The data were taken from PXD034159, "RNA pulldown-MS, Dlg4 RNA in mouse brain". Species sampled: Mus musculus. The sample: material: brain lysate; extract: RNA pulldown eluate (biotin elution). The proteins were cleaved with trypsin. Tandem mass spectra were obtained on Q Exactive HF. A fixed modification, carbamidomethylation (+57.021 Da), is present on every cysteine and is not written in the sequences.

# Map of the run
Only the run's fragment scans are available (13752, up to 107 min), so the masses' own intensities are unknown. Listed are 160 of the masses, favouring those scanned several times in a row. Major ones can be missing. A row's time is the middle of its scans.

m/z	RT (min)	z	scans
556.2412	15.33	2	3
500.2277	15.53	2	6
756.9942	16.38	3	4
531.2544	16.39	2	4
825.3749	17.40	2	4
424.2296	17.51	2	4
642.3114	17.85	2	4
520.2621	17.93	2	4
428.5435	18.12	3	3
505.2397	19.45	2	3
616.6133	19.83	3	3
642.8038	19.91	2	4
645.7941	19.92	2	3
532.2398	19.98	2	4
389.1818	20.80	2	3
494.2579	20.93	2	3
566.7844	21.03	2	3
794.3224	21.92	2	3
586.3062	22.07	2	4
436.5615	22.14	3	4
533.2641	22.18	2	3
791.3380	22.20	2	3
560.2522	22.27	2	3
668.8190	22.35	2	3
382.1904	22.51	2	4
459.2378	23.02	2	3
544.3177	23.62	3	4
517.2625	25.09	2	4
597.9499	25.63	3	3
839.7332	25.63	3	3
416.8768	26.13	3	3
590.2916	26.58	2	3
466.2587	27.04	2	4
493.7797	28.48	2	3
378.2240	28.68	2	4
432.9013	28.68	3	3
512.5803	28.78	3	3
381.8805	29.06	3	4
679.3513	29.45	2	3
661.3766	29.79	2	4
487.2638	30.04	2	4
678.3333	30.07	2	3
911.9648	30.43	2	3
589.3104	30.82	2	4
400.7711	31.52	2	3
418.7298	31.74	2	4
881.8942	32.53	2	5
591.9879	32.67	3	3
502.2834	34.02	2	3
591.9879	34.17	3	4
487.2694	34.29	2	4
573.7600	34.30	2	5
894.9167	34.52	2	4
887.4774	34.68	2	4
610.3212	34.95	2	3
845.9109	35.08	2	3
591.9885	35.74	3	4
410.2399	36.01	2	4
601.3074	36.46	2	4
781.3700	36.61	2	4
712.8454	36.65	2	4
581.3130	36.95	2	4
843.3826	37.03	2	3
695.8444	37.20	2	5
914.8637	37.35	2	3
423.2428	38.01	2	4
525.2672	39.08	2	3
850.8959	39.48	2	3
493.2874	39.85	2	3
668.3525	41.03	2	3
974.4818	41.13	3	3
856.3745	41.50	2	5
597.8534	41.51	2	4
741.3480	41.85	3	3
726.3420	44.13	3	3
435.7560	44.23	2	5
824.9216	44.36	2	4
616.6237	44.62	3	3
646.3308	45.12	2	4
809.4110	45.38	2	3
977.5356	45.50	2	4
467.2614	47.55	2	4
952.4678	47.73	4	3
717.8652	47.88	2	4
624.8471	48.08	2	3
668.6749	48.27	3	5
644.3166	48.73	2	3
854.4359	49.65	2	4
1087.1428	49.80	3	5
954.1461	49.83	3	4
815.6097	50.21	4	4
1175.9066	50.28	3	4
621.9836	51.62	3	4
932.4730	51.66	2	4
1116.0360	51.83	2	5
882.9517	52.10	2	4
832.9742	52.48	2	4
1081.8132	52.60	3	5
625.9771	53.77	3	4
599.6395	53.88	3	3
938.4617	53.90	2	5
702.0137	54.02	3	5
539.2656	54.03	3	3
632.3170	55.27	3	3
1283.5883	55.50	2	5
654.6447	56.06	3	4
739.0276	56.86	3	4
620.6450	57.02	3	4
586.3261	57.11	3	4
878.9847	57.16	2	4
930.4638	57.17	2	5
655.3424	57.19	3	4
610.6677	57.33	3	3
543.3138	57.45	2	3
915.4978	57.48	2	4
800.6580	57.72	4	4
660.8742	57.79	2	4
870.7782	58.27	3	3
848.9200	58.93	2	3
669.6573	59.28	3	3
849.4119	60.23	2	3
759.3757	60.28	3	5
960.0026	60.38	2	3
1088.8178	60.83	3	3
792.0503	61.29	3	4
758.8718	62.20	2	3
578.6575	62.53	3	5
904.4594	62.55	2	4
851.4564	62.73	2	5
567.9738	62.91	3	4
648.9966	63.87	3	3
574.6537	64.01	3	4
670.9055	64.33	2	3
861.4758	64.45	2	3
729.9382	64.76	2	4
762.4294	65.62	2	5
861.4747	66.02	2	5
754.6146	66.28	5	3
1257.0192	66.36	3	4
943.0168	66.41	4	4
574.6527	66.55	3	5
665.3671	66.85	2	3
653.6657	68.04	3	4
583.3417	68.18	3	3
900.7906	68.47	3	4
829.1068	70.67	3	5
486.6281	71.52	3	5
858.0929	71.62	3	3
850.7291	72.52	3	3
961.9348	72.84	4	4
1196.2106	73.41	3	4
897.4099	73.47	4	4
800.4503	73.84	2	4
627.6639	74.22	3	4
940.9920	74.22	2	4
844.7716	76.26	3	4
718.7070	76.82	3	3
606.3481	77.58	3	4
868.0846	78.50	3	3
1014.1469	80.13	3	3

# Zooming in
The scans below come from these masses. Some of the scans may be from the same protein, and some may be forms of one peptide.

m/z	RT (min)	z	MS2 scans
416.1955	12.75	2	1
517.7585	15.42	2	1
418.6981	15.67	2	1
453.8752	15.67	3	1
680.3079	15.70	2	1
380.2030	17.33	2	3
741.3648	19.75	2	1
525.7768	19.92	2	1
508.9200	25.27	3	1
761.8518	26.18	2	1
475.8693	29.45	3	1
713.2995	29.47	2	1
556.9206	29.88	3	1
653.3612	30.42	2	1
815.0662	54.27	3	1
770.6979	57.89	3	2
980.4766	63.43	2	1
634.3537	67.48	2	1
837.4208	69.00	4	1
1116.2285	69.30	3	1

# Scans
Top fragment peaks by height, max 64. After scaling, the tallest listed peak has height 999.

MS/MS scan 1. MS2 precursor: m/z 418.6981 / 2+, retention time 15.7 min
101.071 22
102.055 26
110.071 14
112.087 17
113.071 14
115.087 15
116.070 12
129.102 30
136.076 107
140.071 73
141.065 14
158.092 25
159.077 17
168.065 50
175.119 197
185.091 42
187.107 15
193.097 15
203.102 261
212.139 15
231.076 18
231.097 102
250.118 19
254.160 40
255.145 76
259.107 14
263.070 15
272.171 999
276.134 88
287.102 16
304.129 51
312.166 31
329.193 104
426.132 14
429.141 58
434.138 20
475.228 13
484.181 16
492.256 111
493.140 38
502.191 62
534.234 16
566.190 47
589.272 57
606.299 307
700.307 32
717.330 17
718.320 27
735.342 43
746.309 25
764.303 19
Peptide: TENYGPR 99%
Protein: Intracellular hyaluronan-binding protein 4 (Habp4, Q9JKS5)
Matched peaks:
y1: 175.119
y2: 272.171
y3: 329.193
y4: 492.256
y5: 606.299
y6: 735.342
b2: 231.097
y1-NH3: 158.092
y2-H2O: 254.160
y2-NH3: 255.145
y3-NH3: 312.166
y4-NH3: 475.228
y5-NH3: 589.272
y6-H2O: 717.330
y6-NH3: 718.320
a2: 203.102
imm E: 102.055
imm R-NH3: 112.087
imm Y: 136.076

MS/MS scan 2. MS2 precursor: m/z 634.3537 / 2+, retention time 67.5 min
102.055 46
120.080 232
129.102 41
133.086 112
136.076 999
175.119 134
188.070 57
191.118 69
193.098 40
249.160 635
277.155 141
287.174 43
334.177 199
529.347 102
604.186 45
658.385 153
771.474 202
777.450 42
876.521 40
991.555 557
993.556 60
Peptide: YLGYLEQLLR 99%
Protein: Alpha-S1-casein (CSN1S1, P02662, Bos taurus), a common contaminant
Matched peaks:
y1: 175.119
y4: 529.347
y5: 658.385
y6: 771.474
y8: 991.555
b2: 277.155
b3: 334.177
a2: 249.160
imm E: 102.055
imm Y: 136.076

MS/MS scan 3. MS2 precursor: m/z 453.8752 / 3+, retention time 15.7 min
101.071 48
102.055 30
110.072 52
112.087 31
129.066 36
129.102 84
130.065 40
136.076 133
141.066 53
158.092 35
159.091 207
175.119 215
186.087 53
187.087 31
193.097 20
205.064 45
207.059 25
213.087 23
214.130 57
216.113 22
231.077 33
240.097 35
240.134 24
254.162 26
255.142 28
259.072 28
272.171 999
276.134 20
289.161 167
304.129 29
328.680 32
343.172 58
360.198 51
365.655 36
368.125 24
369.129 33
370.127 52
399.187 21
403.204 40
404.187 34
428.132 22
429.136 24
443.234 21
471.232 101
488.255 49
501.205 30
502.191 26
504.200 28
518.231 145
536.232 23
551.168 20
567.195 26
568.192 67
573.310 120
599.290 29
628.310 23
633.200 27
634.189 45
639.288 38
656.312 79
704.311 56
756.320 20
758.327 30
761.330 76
Peptide: RGEQQGWNDNR 99%
Protein: Intracellular hyaluronan-binding protein 4 (Habp4, Q9JKS5)
Matched peaks:
y1: 175.119
y2: 289.161
y3: 404.187
y4: 518.231
y5: 704.311
y6: 761.330
b2: 214.130
b3: 343.172
b4: 471.232
b5: 599.290
b6: 656.312
b9 2+: 536.232
y1-NH3: 158.092
y4-NH3: 501.205
b6-NH3: 639.288
a4: 443.234
imm Q: 101.071
imm E: 102.055
imm R-NH3: 112.087
imm W: 159.091

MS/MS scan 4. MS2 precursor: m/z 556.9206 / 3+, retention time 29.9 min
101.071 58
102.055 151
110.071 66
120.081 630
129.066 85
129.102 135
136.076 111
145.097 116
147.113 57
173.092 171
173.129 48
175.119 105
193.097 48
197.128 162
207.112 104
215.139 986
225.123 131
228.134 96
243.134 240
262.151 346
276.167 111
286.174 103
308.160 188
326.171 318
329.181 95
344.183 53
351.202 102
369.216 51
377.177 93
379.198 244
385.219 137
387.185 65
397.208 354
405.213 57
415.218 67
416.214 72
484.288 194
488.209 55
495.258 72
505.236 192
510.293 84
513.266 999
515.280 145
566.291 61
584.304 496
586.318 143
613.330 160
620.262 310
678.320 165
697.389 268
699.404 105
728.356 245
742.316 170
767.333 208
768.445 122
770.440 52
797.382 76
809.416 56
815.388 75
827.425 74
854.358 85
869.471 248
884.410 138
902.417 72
Peptide: RLDVEDSSFDQDSR 99%
Protein: Actin-binding LIM protein 2 (Ablim2, Q8BL65)
Matched peaks:
y1: 175.119
y2: 262.151
y3: 377.177
y4: 505.236
y5: 620.262
y6: 767.333
y7: 854.358
b3: 385.219
b4: 484.288
b5: 613.330
b6: 728.356
b7: 815.388
b8: 902.417
y4-NH3: 488.209
b7-H2O: 797.382
b8-H2O: 884.410
imm Q: 101.071
imm E: 102.055
imm F: 120.081

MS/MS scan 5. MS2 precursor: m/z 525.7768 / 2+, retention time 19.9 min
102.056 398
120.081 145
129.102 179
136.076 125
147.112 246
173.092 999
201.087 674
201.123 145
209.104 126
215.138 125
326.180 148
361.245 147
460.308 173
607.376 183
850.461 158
Peptide: EAM(ox)KDVITK 95%
Protein: Coiled-coil domain-containing protein 91 (Ccdc91, Q9D8L5)
Matched peaks:
y1: 147.112
y3: 361.245
y4: 460.308
y7: 850.461
b2: 201.087
y1-H2O: 129.102
a1: 102.056
a2: 173.092
IT internal: 215.138

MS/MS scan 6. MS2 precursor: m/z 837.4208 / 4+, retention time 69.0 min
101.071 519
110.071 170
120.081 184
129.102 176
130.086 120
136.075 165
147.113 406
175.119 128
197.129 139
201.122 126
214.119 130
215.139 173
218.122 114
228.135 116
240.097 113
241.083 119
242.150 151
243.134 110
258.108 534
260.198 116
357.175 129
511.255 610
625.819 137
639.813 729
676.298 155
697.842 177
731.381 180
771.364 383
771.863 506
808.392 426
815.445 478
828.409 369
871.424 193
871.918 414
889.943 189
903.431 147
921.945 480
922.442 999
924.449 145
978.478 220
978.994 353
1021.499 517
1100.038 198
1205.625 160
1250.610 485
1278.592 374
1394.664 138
Peptide: SPQGPGGGGINVQEILTSIM(ox)GSPNSHPSEELLK 90%
Protein: Serine/threonine-protein phosphatase 1 regulatory subunit 10 (Ppp1r10, Q80W00)
Matched peaks:
y1: 147.113
y2: 260.198
y7: 815.445
y11: 1250.610
y11 2+: 625.819
y13: 1394.664
y13 2+: 697.842
y14 2+: 771.364
y16 2+: 871.424
y17 2+: 921.945
y18 2+: 978.478
b10: 808.392
b11: 922.442
b12: 1021.499
b14: 1278.592
y1-H2O: 129.102
y1-NH3: 130.086
y17-CH4SO 2+: 889.943
LT-H2O internal: 197.129
SI internal: 201.122
NV internal: 214.119
LT internal: 215.139
QE-H2O internal: 240.097
EI internal: 243.134
QE internal: 258.108
VQE internal: 357.175
imm Q: 101.071
imm H: 110.071
y14 2+ isotope: 771.863

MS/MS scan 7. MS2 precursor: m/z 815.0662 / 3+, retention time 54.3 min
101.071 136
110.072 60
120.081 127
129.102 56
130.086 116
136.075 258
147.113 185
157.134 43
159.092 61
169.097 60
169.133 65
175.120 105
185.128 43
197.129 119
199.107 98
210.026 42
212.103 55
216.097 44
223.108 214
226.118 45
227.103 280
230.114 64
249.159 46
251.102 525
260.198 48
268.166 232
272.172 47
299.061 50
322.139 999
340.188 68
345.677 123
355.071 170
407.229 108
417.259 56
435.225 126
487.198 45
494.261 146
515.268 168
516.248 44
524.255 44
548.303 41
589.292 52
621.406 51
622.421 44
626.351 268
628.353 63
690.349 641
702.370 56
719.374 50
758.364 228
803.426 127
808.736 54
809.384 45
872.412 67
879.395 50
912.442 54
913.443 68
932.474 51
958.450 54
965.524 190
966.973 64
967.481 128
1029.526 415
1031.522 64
Peptide: SYALPVAPEPAGCTPELPGEM(ox)IK 99%
Protein: Ribonuclease 3 (Drosha, Q5HZJ0)
Matched peaks:
y1: 147.113
y2: 260.198
y3: 407.229
y6: 690.349
y6 2+: 345.677
y7: 803.426
y8: 932.474
y9: 1029.526
y9 2+: 515.268
y14 2+: 758.364
b2: 251.102
b3: 322.139
b4: 435.225
y1-H2O: 129.102
y1-NH3: 130.086
y6-CH4SO: 626.351
y9-CH4SO: 965.524
a2: 223.108
precursor-NH3 3+: 809.384
AL-CO internal: 157.134
AP internal: 169.097
PV-CO internal: 169.133
AL internal: 185.128
PV internal: 197.129
TP internal: 199.107
PAG internal: 226.118
PE internal: 227.103
PVA internal: 268.166
PEL internal: 340.188
PAGCT internal: 487.198
PVAPE internal: 494.261
imm Y: 136.075

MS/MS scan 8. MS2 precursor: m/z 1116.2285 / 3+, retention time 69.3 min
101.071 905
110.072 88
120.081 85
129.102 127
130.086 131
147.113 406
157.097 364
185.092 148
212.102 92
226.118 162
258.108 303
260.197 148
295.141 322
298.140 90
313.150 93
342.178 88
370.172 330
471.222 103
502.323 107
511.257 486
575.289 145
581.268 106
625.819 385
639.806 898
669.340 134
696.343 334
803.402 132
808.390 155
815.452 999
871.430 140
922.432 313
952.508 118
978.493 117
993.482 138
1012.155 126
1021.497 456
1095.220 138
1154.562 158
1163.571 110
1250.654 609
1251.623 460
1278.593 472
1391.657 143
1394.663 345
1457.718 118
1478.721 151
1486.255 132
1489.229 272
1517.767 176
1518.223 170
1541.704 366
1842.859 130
The same neutral mass as scan 6, in a different charge state and at about the same time. The peaks in common include that scan's b12, b14, y1, y2, y7, y11 2+, y16 2+ and y18 2+.
Peptide: SPQGPGGGGINVQEILTSIM(ox)GSPNSHPSEELLK 90%; or PSQGPGGGGINVQEILTSIM(ox)GSPNSHPSEELLK 5%
Protein: Serine/threonine-protein phosphatase 1 regulatory subunit 10 (Ppp1r10, Q80W00)
Matched peaks under the best match:
y1: 147.113
y2: 260.197
y4: 502.323
y7: 815.452
y8: 952.508
y11: 1250.654
y11 2+: 625.819
y12 2+: 669.340
y14: 1541.704
y16 2+: 871.430
y17: 1842.859
y18 2+: 978.493
y21 2+: 1163.571
y29 2+: 1489.229
y30 2+: 1517.767
b2: 185.092
b3: 313.150
b4: 370.172
b7: 581.268
b10: 808.390
b11: 922.432
b12: 1021.497
b14: 1278.593
y1-H2O: 129.102
y1-NH3: 130.086
y21-H2O 2+: 1154.562
b3-H2O: 295.141
a2: 157.097
a4: 342.178
PN internal: 212.102
PQ internal: 226.118
QE internal: 258.108
NVQE internal: 471.222
imm Q: 101.071
imm H: 110.072

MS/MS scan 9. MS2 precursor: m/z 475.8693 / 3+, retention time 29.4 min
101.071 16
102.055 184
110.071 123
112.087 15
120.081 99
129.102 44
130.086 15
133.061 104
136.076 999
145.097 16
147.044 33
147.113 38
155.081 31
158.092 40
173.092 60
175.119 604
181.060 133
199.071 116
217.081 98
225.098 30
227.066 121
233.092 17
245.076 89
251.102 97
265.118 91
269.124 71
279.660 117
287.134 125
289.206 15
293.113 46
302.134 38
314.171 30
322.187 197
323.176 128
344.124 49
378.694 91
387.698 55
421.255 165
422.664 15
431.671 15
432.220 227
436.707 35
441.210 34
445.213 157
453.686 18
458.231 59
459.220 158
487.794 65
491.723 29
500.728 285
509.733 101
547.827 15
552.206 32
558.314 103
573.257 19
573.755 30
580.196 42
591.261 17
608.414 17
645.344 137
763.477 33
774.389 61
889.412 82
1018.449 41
Peptide: EDYEDESHVFR 99%
Protein: Intracellular hyaluronan-binding protein 4 (Habp4, Q9JKS5)
Matched peaks:
y1: 175.119
y2: 322.187
y3: 421.255
y4: 558.314
y4 2+: 279.660
y5: 645.344
y5 2+: 323.176
y6: 774.389
y6 2+: 387.698
y7: 889.412
y7 2+: 445.213
y8: 1018.449
y8 2+: 509.733
y9 2+: 591.261
b2: 245.076
y1-NH3: 158.092
y5-H2O 2+: 314.171
y6-H2O 2+: 378.694
y8-H2O 2+: 500.728
b2-H2O: 227.066
a1: 102.055
a2: 217.081
SH internal: 225.098
YE-CO internal: 265.118
YE internal: 293.113
imm H: 110.071
imm R-NH3: 112.087
imm F: 120.081
imm Y: 136.076

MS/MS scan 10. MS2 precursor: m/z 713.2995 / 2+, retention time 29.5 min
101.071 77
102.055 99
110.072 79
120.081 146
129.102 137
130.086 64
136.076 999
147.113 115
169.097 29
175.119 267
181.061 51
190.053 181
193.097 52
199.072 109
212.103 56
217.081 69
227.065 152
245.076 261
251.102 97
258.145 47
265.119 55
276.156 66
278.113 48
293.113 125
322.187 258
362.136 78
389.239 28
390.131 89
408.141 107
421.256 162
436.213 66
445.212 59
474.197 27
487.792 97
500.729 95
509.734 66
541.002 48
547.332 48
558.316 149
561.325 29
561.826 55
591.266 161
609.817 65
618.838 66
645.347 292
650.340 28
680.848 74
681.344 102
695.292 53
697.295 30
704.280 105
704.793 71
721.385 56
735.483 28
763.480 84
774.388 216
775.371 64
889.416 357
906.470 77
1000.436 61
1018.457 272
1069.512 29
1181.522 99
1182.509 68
Same neutral mass as scan 9, at another charge and at about the same time. Recurring here: that scan's y4, y5, y6, y7, y7 2+, y8, y8 2+ and y9 2+.
Peptide: EDYEDESHVFR 99%
Protein: Intracellular hyaluronan-binding protein 4 (Habp4, Q9JKS5)
Matched peaks:
y1: 175.119
y2: 322.187
y3: 421.256
y4: 558.316
y5: 645.347
y6: 774.388
y7: 889.416
y7 2+: 445.212
y8: 1018.457
y8 2+: 509.734
y9: 1181.522
y9 2+: 591.266
b2: 245.076
b3: 408.141
y8-H2O 2+: 500.729
b2-H2O: 227.065
b3-H2O: 390.131
a1: 102.055
a2: 217.081
precursor-NH3 2+: 704.793
YE-CO internal: 265.119
YE internal: 293.113
imm H: 110.072
imm F: 120.081
imm Y: 136.076

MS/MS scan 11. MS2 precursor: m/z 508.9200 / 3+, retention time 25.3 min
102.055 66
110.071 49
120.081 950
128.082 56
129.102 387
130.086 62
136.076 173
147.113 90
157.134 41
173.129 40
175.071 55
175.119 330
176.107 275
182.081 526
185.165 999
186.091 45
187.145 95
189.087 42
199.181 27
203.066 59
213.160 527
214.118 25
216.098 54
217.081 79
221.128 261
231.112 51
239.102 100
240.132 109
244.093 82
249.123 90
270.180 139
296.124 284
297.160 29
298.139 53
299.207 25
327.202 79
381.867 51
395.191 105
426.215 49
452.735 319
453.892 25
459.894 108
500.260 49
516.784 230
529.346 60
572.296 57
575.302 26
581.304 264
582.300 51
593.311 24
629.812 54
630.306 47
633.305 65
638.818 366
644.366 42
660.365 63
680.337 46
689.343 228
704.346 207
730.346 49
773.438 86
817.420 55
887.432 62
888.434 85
Peptide: FTDEKPVDRFDR 99%
Protein: Intracellular hyaluronan-binding protein 4 (Habp4, Q9JKS5)
Matched peaks:
y1: 175.119
y4: 593.311
y4 2+: 297.160
y7 2+: 452.735
y8 2+: 516.784
y9 2+: 581.304
y10 2+: 638.818
y10 3+: 426.215
y11 2+: 689.343
y11 3+: 459.894
b2: 249.123
b7: 817.420
y4-H2O: 575.302
y7-NH3: 887.432
y9-H2O 2+: 572.296
y10-H2O 2+: 629.812
y10-NH3 2+: 630.306
y11-H2O 2+: 680.337
b2-H2O: 231.112
a2: 221.128
imm E: 102.055
imm F: 120.081

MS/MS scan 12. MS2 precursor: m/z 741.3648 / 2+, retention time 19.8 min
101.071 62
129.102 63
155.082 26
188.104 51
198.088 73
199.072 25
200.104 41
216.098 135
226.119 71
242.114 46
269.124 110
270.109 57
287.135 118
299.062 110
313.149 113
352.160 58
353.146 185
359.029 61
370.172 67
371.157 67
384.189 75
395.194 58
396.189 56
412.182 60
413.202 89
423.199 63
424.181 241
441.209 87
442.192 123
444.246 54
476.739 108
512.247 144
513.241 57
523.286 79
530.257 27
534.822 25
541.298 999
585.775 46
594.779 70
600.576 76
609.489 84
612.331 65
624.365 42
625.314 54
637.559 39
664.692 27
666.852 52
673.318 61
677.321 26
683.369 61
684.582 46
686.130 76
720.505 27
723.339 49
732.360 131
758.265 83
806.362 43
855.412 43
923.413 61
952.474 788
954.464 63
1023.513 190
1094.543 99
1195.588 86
Peptide: QSATAAPGDAAPPAEK 99%
Protein: Serine/threonine-protein phosphatase 1 regulatory subunit 10 (Ppp1r10, Q80W00)
Matched peaks:
y4: 444.246
y5: 541.298
y6: 612.331
y7: 683.369
y9: 855.412
y10: 952.474
y10 2+: 476.739
y11: 1023.513
y12: 1094.543
y13: 1195.588
b2: 216.098
b3: 287.135
b6: 530.257
y1-H2O: 129.102
y5-H2O: 523.286
y14-NH3 2+: 625.314
b2-H2O: 198.088
b2-NH3: 199.072
b3-H2O: 269.124
b3-NH3: 270.109
b4-H2O: 370.172
b4-NH3: 371.157
b5-H2O: 441.209
b5-NH3: 442.192
b6-H2O: 512.247
b11-H2O: 923.413
a1: 101.071
a2: 188.104
precursor-H2O 2+: 732.360
PG internal: 155.082
APG internal: 226.119
PPAE internal: 395.194
PGDAA internal: 412.182

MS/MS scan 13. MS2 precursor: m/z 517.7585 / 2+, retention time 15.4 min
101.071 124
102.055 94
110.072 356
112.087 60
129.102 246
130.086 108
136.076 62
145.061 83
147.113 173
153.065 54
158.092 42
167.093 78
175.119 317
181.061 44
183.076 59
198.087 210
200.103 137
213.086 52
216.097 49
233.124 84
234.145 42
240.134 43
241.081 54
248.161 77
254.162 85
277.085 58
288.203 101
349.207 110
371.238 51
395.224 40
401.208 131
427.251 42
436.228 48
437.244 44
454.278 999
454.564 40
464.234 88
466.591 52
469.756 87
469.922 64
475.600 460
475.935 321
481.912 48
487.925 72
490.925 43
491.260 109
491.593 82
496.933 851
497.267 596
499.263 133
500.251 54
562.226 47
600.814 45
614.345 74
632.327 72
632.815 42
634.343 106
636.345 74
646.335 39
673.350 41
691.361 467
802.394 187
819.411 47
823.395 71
Peptide: GSAQGGLDTTK 99%
Protein: Perilipin-4 (Plin4, O88492)
Matched peaks:
y1: 147.113
y2: 248.161
y3: 349.207
y4: 464.234
y6: 634.343
y7: 691.361
y8: 819.411
b2: 145.061
b3: 216.097
y1-H2O: 129.102
y1-NH3: 130.086
y7-H2O: 673.350
y8-NH3: 802.394
y8-H2O 2+: 401.208
b3-H2O: 198.087
imm Q: 101.071

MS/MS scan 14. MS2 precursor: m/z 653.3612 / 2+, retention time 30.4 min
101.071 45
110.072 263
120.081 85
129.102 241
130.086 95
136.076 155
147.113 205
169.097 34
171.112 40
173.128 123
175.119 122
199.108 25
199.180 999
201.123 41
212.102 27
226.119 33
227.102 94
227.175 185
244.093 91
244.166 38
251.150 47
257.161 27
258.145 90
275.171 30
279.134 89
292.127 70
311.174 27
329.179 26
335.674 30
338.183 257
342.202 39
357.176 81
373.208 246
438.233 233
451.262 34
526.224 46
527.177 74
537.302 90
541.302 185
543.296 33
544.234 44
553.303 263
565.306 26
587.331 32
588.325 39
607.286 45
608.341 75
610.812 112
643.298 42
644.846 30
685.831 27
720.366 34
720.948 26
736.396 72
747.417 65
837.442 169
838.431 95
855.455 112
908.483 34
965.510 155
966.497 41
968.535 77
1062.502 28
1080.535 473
Peptide: TVHINSIPAPEK 99%
Protein: Synaptopodin-2 (Synpo2, Q91YE8)
Matched peaks:
y1: 147.113
y3: 373.208
y5: 541.302
y8: 855.455
y9: 968.535
y10 2+: 553.303
b2: 201.123
b3: 338.183
b4: 451.262
b5: 565.306
y1-H2O: 129.102
y1-NH3: 130.086
y2-H2O: 258.145
y8-H2O: 837.442
y8-NH3: 838.431
b7-H2O: 747.417
a2: 173.128
precursor-NH3 2+: 644.846
imm H: 110.072

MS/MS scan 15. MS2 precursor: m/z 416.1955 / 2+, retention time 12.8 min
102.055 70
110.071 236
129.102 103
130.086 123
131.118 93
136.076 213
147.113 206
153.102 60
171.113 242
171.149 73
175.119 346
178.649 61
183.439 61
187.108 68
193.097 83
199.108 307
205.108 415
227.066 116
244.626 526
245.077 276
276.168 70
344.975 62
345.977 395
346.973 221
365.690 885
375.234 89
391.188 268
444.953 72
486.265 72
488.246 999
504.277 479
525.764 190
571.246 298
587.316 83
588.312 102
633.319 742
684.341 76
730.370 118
Peptide: EDVPSER 75%; or other 25%
Protein: Alpha-S1-casein (CSN1S1, P02662, Bos taurus), a common contaminant, if the peptide is right
Matched peaks:
y1: 175.119
y4: 488.246
y4 2+: 244.626
y5: 587.316
b2: 245.077
b2-H2O: 227.066
a1: 102.055

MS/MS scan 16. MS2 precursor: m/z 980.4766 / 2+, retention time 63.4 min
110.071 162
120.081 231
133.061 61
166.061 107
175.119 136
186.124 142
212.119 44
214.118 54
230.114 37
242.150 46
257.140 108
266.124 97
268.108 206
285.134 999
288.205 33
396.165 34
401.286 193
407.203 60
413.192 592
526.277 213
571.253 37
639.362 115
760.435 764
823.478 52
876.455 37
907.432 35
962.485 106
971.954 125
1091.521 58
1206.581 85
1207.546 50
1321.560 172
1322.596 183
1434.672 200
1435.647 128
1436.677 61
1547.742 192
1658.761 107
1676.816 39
Peptide: FHQLLDDESDPFDILR 99%
Protein: Intracellular hyaluronan-binding protein 4 (Habp4, Q9JKS5)
Matched peaks:
y1: 175.119
y2: 288.205
y3: 401.286
y6: 760.435
y8: 962.485
y9: 1091.521
y12: 1434.672
y13: 1547.742
b2: 285.134
b3: 413.192
b4: 526.277
b5: 639.362
b3-NH3: 396.165
a2: 257.140
precursor-NH3 2+: 971.954
QL internal: 242.150
HQ internal: 266.124
imm H: 110.071
imm F: 120.081

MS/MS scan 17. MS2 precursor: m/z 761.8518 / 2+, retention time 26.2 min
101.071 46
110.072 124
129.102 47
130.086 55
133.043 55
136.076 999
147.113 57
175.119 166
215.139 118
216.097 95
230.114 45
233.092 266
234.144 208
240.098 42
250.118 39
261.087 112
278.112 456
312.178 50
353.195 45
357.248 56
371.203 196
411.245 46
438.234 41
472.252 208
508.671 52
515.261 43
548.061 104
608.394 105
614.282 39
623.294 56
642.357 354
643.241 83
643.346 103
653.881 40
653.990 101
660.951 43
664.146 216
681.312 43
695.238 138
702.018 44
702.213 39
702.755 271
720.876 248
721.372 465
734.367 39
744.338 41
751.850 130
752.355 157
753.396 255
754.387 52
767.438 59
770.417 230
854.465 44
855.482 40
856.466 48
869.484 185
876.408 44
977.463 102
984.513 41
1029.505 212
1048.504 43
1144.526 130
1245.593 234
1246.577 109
Peptide: YNTDCVQGLTHSK 99%
Protein: Sodium/potassium-transporting ATPase subunit alpha-3 (Atp1a3, Q6PIC6)
Matched peaks:
y1: 147.113
y2: 234.144
y3: 371.203
y4: 472.252
y6: 642.357
y7: 770.417
y8: 869.484
y9: 1029.505
y9 2+: 515.261
y10: 1144.526
y11: 1245.593
y11 2+: 623.294
b2: 278.112
y1-H2O: 129.102
y1-NH3: 130.086
y3-H2O: 353.195
y7-NH3: 753.396
b2-NH3: 261.087
a2: 250.118
LT internal: 215.139
NT internal: 216.097
imm Q: 101.071
imm H: 110.072
imm C(cam): 133.043
imm Y: 136.076

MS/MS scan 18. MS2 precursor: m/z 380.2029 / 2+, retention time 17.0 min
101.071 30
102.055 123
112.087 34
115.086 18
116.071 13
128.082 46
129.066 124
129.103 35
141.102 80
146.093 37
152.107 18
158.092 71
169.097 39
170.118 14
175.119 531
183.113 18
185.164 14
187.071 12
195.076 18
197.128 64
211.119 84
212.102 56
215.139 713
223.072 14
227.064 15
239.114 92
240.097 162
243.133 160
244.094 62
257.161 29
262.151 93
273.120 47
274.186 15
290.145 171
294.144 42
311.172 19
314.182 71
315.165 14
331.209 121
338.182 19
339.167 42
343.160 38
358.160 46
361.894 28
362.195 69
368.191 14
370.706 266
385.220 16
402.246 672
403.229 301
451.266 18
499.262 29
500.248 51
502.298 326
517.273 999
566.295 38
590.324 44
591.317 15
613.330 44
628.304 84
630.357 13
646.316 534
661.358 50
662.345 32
Peptide: LEGGEVR 99%
Protein: Coiled-coil domain containing 187 (Ccdc187, A0A2I3BPI0)
Matched peaks:
y1: 175.119
y2: 274.186
y3: 403.229
y5: 517.273
y6: 646.316
b2: 243.133
y1-NH3: 158.092
y2-NH3: 257.161
y3-H2O: 385.220
y5-H2O: 499.262
y5-NH3: 500.248
y6-H2O: 628.304
b4-H2O: 339.167
a2: 215.139
EG internal: 187.071
EGG internal: 244.094
GGEV internal: 343.160
imm E: 102.055
imm R-NH3: 112.087

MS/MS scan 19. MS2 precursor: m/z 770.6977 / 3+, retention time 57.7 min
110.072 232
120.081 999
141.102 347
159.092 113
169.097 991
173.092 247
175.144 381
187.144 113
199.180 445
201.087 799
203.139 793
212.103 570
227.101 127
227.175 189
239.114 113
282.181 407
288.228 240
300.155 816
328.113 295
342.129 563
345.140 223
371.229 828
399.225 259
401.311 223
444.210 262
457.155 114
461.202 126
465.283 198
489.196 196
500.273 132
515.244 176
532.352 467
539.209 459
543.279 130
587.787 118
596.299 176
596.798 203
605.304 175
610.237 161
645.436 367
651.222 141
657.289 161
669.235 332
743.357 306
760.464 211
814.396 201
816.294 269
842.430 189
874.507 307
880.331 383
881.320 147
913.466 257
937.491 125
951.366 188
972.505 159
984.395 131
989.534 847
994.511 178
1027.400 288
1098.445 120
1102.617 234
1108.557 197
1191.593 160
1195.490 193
Peptide: AEVVTQDVAPNPDDPEDFPALA 90%
Protein: Intracellular hyaluronan-binding protein 4 (Habp4, Q9JKS5)
Matched peaks:
y2: 203.139
y4: 371.229
b2: 201.087
b3: 300.155
b4: 399.225
b5: 500.273
b7: 743.357
b8: 842.430
b9: 913.466
a2: 173.092
PAL internal: 282.181
PDD internal: 328.113
DPE internal: 342.129
TQD internal: 345.140
VTQD internal: 444.210
DDPE internal: 457.155
PEDF internal: 489.196
PNPDD internal: 539.209
PEDFPA internal: 657.289
PDDPED internal: 669.235
imm F: 120.081

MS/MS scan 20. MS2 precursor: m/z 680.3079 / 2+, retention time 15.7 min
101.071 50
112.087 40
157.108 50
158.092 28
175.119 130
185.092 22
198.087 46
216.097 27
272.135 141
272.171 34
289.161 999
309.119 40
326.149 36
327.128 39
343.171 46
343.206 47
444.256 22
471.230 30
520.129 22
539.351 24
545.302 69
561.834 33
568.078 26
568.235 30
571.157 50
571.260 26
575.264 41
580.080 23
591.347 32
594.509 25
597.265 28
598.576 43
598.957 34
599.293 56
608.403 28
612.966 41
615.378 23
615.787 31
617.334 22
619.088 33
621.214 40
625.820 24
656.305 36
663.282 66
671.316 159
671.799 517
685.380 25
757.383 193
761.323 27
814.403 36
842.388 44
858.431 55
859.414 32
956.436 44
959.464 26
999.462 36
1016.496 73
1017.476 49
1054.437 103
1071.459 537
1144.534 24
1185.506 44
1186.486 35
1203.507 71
Same neutral mass as scan 3, at another charge and at about the same time. Recurring here: that scan's b3, b4, b5, b6, y1, y2 and y6.
Peptide: RGEQQGWNDNR 99%
Protein: Intracellular hyaluronan-binding protein 4 (Habp4, Q9JKS5)
Matched peaks:
y1: 175.119
y2: 289.161
y6: 761.323
y10: 1203.507
b3: 343.171
b4: 471.230
b5: 599.293
b6: 656.305
b7: 842.388
b8: 956.436
b9: 1071.459
b10: 1185.506
y1-H2O: 157.108
y1-NH3: 158.092
y2-NH3: 272.135
y10-NH3: 1186.486
b3-NH3: 326.149
b9-NH3: 1054.437
precursor-H2O 2+: 671.316
precursor-NH3 2+: 671.799
imm Q: 101.071
imm R-NH3: 112.087
Probably mixed in: QSQGTTPDTTPAR, charge 2, m/z 680.33; its peaks: b2 216.097, y3 343.206, y4 444.256, y5 545.302, y7 757.383, y8 858.431, y10 1016.496

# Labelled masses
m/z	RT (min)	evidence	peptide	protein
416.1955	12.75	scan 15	EDVPSER (uncertain)	CSN1S1 of Bos taurus, a contaminant, if the peptide is right
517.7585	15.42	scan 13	GSAQGGLDTTK	Plin4
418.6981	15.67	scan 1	TENYGPR	Habp4
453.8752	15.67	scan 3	RGEQQGWNDNR	Habp4
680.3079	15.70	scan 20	RGEQQGWNDNR	Habp4
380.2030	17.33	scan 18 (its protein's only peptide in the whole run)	LEGGEVR	Ccdc187 (rests on one peptide)
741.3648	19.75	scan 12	QSATAAPGDAAPPAEK	Ppp1r10
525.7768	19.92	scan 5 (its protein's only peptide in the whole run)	EAM(ox)KDVITK	Ccdc91 (rests on one peptide)
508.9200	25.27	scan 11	FTDEKPVDRFDR	Habp4
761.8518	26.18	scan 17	YNTDCVQGLTHSK	Atp1a3
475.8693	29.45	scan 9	EDYEDESHVFR	Habp4
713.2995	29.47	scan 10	EDYEDESHVFR	Habp4
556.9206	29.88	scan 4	RLDVEDSSFDQDSR	Ablim2
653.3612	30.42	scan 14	TVHINSIPAPEK	Synpo2
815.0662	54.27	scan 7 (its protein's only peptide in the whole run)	SYALPVAPEPAGCTPELPGEM(ox)IK	Drosha (rests on one peptide)
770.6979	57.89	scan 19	AEVVTQDVAPNPDDPEDFPALA	Habp4
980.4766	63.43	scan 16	FHQLLDDESDPFDILR	Habp4
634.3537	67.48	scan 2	YLGYLEQLLR	CSN1S1 of Bos taurus, a contaminant
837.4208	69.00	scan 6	SPQGPGGGGINVQEILTSIM(ox)GSPNSHPSEELLK	Ppp1r10
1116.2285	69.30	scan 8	SPQGPGGGGINVQEILTSIM(ox)GSPNSHPSEELLK	Ppp1r10

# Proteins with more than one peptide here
- Scans 1, 3, 9, 10, 11, 16, 19 and 20: 6 peptides of Intracellular hyaluronan-binding protein 4 (Habp4, Q9JKS5). These scans cover residues 28-43, 123-133, 166-177, 335-345 and 383-411 of its 411 residues.
- Scans 6, 8 and 12: 2 peptides of Serine/threonine-protein phosphatase 1 regulatory subunit 10 (Ppp1r10, Q80W00). These scans cover residues 246-261 and 570-602 of its 888 residues.